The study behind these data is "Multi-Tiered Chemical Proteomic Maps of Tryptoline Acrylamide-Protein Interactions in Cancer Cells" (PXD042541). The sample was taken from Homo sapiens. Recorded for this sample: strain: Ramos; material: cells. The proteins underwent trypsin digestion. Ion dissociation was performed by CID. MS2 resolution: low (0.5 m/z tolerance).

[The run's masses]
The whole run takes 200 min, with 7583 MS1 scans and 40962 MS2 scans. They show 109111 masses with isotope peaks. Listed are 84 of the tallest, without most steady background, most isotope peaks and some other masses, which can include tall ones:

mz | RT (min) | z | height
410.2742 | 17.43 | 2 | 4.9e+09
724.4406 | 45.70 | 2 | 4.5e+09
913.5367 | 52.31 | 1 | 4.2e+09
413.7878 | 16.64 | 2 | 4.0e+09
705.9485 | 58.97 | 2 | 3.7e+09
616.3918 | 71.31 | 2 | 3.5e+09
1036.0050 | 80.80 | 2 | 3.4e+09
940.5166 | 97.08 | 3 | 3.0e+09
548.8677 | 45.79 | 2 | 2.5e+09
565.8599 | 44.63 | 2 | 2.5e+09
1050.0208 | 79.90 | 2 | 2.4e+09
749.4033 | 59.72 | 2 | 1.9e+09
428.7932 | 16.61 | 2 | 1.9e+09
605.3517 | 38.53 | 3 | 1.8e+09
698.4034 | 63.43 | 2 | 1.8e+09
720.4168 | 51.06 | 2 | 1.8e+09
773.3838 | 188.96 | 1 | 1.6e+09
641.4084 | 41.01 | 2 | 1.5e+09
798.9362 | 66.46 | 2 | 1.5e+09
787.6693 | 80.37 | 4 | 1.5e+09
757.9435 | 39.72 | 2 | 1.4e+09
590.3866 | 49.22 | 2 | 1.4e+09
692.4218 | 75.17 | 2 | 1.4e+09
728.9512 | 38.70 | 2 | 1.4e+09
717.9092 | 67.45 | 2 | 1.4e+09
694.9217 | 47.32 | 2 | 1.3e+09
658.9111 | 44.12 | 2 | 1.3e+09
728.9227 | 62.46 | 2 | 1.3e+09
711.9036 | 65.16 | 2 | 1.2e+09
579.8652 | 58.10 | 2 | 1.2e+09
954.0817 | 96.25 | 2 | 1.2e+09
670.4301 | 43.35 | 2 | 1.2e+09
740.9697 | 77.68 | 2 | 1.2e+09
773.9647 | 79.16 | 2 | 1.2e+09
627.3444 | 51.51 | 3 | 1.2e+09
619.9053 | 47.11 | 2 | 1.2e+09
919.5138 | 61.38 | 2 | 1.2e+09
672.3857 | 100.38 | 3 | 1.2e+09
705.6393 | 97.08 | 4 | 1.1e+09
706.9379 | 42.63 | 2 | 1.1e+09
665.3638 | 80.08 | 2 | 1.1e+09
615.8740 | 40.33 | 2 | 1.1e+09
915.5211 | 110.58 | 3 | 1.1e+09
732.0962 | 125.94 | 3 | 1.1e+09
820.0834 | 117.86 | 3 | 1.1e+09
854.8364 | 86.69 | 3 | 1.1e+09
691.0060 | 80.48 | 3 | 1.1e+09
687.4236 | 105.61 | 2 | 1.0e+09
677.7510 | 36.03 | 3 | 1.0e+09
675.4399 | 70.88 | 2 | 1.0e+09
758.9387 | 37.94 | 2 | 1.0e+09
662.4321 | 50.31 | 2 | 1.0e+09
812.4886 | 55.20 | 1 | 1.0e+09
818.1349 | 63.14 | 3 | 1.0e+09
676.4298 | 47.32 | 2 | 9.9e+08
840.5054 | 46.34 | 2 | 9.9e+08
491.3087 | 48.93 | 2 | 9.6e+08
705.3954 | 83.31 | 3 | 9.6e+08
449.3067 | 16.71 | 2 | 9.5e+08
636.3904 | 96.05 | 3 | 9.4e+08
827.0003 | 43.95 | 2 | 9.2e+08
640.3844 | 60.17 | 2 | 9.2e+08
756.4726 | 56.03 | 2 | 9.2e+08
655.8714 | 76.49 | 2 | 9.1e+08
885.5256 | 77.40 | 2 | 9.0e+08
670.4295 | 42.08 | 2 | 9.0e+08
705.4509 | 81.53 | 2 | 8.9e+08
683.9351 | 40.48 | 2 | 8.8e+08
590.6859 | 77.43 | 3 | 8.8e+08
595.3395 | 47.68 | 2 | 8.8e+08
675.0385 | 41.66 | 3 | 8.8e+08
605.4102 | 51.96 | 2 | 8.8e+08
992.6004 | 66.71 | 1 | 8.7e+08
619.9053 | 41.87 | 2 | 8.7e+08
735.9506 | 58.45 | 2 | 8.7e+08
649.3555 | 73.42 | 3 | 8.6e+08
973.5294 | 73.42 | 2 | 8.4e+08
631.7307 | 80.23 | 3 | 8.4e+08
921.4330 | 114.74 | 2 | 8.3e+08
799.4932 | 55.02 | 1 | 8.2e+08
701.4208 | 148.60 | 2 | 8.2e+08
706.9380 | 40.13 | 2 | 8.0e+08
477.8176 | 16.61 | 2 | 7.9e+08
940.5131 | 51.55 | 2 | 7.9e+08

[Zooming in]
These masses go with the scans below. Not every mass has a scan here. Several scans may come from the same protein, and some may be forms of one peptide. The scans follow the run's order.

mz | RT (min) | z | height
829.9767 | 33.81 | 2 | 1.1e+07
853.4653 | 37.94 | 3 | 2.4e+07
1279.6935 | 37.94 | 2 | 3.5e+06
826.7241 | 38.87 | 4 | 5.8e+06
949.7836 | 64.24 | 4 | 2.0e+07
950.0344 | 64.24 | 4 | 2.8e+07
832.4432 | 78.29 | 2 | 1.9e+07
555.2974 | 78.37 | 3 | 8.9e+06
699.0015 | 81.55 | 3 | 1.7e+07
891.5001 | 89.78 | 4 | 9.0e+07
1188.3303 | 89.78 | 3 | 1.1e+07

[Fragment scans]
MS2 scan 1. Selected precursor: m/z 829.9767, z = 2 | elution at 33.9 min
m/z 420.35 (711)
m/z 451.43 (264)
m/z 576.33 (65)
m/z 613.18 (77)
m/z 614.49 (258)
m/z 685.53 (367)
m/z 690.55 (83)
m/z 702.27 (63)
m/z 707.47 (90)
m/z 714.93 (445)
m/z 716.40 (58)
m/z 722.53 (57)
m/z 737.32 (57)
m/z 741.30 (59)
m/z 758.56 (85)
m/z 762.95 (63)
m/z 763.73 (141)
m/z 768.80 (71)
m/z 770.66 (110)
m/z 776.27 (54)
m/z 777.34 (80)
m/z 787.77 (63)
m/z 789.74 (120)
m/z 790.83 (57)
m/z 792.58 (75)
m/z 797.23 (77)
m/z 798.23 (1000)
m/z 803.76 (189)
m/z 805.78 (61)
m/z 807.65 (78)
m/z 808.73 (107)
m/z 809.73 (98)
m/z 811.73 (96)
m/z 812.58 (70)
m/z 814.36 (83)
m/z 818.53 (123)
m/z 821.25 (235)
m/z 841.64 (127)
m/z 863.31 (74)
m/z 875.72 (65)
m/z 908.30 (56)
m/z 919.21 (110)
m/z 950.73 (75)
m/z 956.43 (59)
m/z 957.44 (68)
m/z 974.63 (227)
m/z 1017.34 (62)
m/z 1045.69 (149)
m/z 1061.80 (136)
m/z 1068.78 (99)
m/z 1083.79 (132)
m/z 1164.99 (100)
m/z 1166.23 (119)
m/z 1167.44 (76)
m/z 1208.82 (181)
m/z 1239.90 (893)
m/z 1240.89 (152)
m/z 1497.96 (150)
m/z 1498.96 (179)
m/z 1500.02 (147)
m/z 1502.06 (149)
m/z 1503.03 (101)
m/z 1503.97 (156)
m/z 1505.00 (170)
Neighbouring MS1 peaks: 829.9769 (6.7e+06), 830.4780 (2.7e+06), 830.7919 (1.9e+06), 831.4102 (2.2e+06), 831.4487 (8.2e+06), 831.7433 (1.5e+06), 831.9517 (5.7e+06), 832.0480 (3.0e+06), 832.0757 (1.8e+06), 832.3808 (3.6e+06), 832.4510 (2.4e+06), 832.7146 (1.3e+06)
Assignments:
ion	m/z
y1	451.43
y2	614.49
y3	685.53
y5	841.64
y7	1083.79
y9	1239.90
b1	420.35
b3	576.33
b4	690.55
b5	818.53
b6	875.72
b7	974.63
b8	1045.69
b9	1208.82
parent-H2O++	821.25
y9 isotope	1240.89
Plausible peptides:
- [TMTpro]-N[Deamidated]GVNQGVAYK[TMTpro] (98%)

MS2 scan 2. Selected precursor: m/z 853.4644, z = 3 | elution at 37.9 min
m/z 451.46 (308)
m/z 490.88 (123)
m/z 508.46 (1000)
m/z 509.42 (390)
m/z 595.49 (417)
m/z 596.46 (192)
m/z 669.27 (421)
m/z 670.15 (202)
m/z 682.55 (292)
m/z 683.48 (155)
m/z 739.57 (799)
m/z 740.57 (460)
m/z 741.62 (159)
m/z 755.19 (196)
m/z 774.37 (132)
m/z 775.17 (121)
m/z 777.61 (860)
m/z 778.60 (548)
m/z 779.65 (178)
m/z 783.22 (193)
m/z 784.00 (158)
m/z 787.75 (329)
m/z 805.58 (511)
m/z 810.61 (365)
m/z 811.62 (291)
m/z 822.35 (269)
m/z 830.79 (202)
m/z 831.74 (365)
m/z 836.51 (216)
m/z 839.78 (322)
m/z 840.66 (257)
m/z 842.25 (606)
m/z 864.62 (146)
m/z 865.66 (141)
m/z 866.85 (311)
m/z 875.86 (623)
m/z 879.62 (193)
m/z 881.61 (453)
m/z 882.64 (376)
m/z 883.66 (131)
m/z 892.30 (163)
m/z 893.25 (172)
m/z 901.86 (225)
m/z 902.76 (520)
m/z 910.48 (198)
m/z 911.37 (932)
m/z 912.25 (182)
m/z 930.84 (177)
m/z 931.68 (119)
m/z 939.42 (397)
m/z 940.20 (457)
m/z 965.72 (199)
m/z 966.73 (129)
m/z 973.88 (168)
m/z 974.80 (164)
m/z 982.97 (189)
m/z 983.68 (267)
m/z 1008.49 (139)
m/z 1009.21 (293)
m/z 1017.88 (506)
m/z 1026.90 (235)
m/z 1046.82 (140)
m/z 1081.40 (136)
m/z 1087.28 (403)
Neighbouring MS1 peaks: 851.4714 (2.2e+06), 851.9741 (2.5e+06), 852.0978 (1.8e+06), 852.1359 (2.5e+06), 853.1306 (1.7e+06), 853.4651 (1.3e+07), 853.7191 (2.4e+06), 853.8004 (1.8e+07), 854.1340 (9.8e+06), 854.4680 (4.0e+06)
Assignments:
ion	m/z
y1	451.46
y2	508.46
y3	595.49
y4	682.55
y5	739.57
y6	810.61
y7	881.61
b5	777.61
b6	864.62
b7	965.72
b11++	669.27
b14++	783.22
b15++	839.78
b18++	939.42
y2 isotope	509.42
y3 isotope	596.46
y4 isotope	683.48
y5 isotope	740.57
b5 isotope	778.60
b7 isotope	966.73
Plausible peptides:
- [TMTpro]-QSSAVSTSGNLNGGIAAGSSGK[TMTpro] (90%)

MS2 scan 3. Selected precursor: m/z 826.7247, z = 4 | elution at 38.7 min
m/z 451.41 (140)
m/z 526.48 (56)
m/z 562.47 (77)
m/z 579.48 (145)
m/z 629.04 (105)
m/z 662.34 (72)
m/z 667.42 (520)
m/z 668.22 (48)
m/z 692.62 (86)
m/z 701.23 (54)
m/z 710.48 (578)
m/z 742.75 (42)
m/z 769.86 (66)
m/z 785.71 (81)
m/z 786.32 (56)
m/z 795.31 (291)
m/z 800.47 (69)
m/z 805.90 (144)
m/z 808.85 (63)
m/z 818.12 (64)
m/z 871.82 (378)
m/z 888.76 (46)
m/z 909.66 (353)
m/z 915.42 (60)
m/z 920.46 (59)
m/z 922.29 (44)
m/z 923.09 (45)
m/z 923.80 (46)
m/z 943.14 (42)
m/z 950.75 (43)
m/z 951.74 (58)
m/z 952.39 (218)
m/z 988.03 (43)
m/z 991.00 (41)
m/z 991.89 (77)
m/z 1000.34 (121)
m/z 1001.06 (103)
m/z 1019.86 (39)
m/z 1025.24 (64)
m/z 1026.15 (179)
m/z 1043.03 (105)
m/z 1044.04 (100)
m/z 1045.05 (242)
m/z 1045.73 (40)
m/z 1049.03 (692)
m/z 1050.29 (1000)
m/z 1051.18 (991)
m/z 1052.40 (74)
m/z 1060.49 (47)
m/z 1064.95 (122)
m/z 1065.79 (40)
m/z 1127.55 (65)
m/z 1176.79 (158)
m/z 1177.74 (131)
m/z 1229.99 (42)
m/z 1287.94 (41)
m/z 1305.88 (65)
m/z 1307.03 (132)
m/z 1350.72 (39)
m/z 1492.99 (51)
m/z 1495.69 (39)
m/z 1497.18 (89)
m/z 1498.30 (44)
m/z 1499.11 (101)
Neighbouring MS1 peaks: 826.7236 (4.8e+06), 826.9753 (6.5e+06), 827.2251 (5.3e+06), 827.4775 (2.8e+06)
Assignments:
ion	m/z
y1	451.41
y2	579.48
y3	692.62
y5	950.75
y7	1176.79
b5++	526.48
b11+++	629.04
b12++	1000.34
b12+++	667.42
b13++	1064.95
b13+++	710.48
b15+++	785.71
b17++	1307.03
b17+++	871.82
b18+++	909.66
y2-NH3	562.47
Plausible peptides:
- [TMTpro]-GK[TMTpro]GSLGSQGAK[TMTpro]DEPEEELQK[TMTpro] (99%)

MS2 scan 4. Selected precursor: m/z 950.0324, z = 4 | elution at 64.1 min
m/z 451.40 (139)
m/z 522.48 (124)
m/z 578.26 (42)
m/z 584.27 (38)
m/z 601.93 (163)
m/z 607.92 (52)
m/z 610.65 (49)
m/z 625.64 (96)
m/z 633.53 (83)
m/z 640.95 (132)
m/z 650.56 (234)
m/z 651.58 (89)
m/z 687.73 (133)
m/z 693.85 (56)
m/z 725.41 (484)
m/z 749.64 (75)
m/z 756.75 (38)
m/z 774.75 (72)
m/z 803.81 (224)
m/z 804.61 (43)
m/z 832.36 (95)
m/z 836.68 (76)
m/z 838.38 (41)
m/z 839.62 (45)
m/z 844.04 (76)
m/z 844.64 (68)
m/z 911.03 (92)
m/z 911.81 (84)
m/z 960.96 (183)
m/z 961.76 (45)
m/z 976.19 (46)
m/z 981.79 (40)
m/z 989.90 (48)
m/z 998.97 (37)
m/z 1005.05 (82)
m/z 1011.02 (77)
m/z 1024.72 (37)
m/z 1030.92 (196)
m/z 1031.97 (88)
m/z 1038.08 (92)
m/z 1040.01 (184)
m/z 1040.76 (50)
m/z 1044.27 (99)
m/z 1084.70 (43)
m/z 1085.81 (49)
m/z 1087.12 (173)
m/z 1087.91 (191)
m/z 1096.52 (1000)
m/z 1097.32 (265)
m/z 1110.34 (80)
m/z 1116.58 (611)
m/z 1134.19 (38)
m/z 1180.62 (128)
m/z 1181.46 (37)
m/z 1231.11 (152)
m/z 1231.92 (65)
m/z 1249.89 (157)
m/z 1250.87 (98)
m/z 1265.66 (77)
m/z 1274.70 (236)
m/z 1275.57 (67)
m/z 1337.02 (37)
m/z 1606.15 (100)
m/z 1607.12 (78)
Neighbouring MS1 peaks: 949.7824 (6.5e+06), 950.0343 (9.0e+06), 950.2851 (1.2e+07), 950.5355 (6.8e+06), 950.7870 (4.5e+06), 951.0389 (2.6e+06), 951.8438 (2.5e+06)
Assignments:
ion	m/z
y1	451.40
y2	522.48
y3	650.56
y4	749.64
y5	836.68
y9	1249.89
y9++	625.64
y13	1606.15
y13++	803.81
b8++	725.41
b14++	989.90
b15++	1040.01
b16++	1096.52
b18++	1180.62
b19++	1231.11
b20++	1274.70
y3-NH3	633.53
b16-H2O++	1087.91
y3 isotope	651.58
y9 isotope	1250.87
y13 isotope	1607.12
Plausible peptides:
- [TMTpro]-K[TMTpro]Q[Deamidated]EGPATQVDSAVGTLPATSPQSTSVQAK[TMTpro] (50%)
- [TMTpro]-K[TMTpro]QEGPATQ[Deamidated]VDSAVGTLPATSPQSTSVQAK[TMTpro] (40%)
Localization is not certain.

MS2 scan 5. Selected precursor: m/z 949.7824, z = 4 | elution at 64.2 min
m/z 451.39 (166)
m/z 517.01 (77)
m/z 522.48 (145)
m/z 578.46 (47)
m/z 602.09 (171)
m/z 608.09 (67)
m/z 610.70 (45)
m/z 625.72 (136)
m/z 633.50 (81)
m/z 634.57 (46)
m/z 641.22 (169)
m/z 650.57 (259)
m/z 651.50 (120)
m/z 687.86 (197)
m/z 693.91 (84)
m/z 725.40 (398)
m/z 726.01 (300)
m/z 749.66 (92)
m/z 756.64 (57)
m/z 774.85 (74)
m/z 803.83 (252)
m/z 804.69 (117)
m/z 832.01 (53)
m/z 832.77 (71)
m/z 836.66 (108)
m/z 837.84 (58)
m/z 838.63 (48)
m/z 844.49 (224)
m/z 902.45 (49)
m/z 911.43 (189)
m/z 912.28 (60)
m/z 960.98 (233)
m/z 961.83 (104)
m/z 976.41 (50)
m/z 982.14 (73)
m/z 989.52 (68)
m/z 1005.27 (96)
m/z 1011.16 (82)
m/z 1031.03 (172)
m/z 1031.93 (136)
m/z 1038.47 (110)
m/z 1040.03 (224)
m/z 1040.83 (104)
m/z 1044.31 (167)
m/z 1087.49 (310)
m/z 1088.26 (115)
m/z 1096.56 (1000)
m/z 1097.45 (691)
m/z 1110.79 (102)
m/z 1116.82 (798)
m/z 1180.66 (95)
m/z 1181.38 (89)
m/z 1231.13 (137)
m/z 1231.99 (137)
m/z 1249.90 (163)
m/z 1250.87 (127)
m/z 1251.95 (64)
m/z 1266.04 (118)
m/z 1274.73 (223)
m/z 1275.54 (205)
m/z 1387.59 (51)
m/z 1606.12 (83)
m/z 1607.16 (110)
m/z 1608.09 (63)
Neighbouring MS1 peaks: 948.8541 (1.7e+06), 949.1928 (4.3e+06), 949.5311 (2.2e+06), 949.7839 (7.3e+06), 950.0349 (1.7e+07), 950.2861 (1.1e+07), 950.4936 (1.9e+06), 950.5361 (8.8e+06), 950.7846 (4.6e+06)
Assignments:
ion	m/z
y1	451.39
y2	522.48
y3	650.57
y4	749.66
y5	836.66
y9	1249.90
y9++	625.72
y13	1606.12
y13++	803.83
b6++	610.70
b8++	725.40
b9++	774.85
b10++	832.01
b12++	911.43
b13++	960.98
b14++	989.52
b15++	1040.03
b16++	1096.56
b19++	1231.13
y3-NH3	633.50
b16-H2O++	1087.49
y3 isotope	651.50
y9 isotope	1250.87
Plausible peptides:
- [TMTpro]-K[TMTpro]QEGPATQVDSAVGTLPATSPQSTSVQAK[TMTpro] (99%)

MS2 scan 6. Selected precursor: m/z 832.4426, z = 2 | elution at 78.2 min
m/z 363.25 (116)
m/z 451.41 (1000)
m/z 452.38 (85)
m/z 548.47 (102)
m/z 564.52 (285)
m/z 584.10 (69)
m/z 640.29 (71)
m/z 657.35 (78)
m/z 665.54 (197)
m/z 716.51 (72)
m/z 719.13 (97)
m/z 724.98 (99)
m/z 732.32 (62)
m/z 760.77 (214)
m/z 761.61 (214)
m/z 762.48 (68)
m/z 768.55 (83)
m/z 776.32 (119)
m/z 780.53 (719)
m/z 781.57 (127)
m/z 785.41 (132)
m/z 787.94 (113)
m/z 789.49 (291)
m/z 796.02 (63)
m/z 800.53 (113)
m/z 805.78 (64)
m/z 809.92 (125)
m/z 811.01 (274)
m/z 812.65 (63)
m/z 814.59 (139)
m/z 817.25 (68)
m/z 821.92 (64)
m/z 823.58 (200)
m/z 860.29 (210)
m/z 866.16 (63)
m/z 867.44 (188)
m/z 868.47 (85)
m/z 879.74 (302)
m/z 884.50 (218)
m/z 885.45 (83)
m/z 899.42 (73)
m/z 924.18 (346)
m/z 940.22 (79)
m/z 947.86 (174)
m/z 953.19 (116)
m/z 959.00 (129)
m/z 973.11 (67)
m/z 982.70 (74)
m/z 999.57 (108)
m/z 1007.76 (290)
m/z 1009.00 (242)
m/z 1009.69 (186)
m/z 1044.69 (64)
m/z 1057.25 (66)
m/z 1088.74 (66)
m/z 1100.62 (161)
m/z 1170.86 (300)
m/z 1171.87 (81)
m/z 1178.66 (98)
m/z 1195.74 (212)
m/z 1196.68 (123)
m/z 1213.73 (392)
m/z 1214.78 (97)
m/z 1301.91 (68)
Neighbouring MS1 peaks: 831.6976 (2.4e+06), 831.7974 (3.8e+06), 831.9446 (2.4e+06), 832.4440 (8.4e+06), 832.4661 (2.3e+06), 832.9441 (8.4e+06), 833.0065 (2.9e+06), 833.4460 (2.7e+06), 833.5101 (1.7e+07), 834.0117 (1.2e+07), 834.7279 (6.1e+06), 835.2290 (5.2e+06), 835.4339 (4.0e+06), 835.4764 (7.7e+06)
Assignments:
ion	m/z
y1	451.41
y2	564.52
y3	665.54
y4	780.53
y5	879.74
y6	1007.76
y7	1170.86
y8	1301.91
y9++	724.98
b3	363.25
b5	657.35
b6	785.41
b7	884.50
b8	999.57
b9	1100.62
b10	1213.73
b5-NH3	640.29
b7-NH3	867.44
b10-H2O	1195.74
parent-H2O++	823.58
y1 isotope	452.38
y4 isotope	781.57
b7-NH3 isotope	868.47
b7 isotope	885.45
y7 isotope	1171.87
b10 isotope	1214.78
Plausible peptides:
- TNFMYQVDTLK[TMTpro] (99%)

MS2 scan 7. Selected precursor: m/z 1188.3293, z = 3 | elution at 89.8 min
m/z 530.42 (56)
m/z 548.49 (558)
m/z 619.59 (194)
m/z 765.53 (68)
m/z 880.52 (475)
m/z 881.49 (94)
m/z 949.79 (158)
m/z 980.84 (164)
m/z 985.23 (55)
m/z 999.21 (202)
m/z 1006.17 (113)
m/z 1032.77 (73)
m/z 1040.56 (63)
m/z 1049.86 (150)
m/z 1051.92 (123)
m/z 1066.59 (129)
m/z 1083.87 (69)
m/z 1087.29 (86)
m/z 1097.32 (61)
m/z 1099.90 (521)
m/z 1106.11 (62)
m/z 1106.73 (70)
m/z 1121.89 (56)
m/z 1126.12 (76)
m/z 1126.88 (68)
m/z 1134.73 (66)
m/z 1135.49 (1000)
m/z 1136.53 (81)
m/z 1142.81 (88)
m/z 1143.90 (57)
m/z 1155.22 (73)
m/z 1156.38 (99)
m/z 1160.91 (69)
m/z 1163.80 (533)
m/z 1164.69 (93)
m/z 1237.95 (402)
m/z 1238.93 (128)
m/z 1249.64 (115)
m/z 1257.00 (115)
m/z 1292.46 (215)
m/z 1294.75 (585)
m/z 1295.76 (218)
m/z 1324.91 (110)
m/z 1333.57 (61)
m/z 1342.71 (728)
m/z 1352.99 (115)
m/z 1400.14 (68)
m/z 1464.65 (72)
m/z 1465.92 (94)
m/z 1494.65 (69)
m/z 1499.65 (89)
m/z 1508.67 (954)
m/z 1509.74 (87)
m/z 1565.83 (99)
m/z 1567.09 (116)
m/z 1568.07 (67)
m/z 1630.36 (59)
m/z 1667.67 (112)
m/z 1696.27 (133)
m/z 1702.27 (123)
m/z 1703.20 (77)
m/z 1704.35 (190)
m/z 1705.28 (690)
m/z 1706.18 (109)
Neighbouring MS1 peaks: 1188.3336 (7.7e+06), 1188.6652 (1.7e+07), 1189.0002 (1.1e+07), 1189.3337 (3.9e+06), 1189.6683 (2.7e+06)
Assignments:
ion	m/z
y2	548.49
y3	980.84
y4	1051.92
y5	1237.95
y5++	619.59
y6	1352.99
y8	1567.09
y12++	1135.49
y14++	1249.64
y16++	1342.71
y17++	1400.14
y18++	1464.65
y20++	1565.83
b4	765.53
b5	880.52
b7	1066.59
b9	1294.75
b12++	949.79
b13++	999.21
b15++	1106.11
b16++	1163.80
b17++	1257.00
b18++	1292.46
b19++	1508.67
b19+++	1006.17
y2-H2O	530.42
y16-H2O++	1333.57
b15-H2O++	1097.32
b19-H2O++	1499.65
b14++ or y10++	1049.86
y7 or b11	1465.92
b5 isotope	881.49
y5 isotope	1238.93
b9 isotope	1295.76
y8 isotope	1568.07
Plausible peptides:
- [TMTpro]-EAMEDGEIDGNK[TMTpro]VTLDWAK[TMTpro]PK[TMTpro] (99%)

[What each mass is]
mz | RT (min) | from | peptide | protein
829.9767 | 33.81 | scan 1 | [TMTpro]-N[Deamidated]GVNQGVAYK[TMTpro] | ASH2L
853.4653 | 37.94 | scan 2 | [TMTpro]-QSSAVSTSGNLNGGIAAGSSGK[TMTpro] | ASH2L
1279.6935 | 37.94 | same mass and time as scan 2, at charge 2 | [TMTpro]-QSSAVSTSGNLNGGIAAGSSGK[TMTpro] | ASH2L
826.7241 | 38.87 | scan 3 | [TMTpro]-GK[TMTpro]GSLGSQGAK[TMTpro]DEPEEELQK[TMTpro] | TCOF1
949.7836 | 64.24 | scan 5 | [TMTpro]-K[TMTpro]QEGPATQVDSAVGTLPATSPQSTSVQAK[TMTpro] | a variant or close relative of TCOF1
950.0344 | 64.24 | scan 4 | [TMTpro]-K[TMTpro]Q[Deamidated]EGPATQVDSAVGTLPATSPQSTSVQAK[TMTpro] (site uncertain) | a variant or close relative of TCOF1
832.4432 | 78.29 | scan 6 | TNFMYQVDTLK[TMTpro] | LRRFIP1
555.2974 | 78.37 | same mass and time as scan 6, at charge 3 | TNFMYQVDTLK[TMTpro] | LRRFIP1
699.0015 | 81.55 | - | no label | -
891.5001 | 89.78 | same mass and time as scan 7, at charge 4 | [TMTpro]-EAMEDGEIDGNK[TMTpro]VTLDWAK[TMTpro]PK[TMTpro] | NCL
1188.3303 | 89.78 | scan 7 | [TMTpro]-EAMEDGEIDGNK[TMTpro]VTLDWAK[TMTpro]PK[TMTpro] | NCL

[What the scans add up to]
- Scans 1 and 2: 2 peptides of Set1/Ash2 histone methyltransferase complex subunit ASH2 (ASH2L, Q9UBL3). These scans cover residues 273-294 and 546-555 of its 628 residues.
- Scans 3, 4 and 5: 2 peptides of Treacle protein (TCOF1, Q13428) or of its close relatives.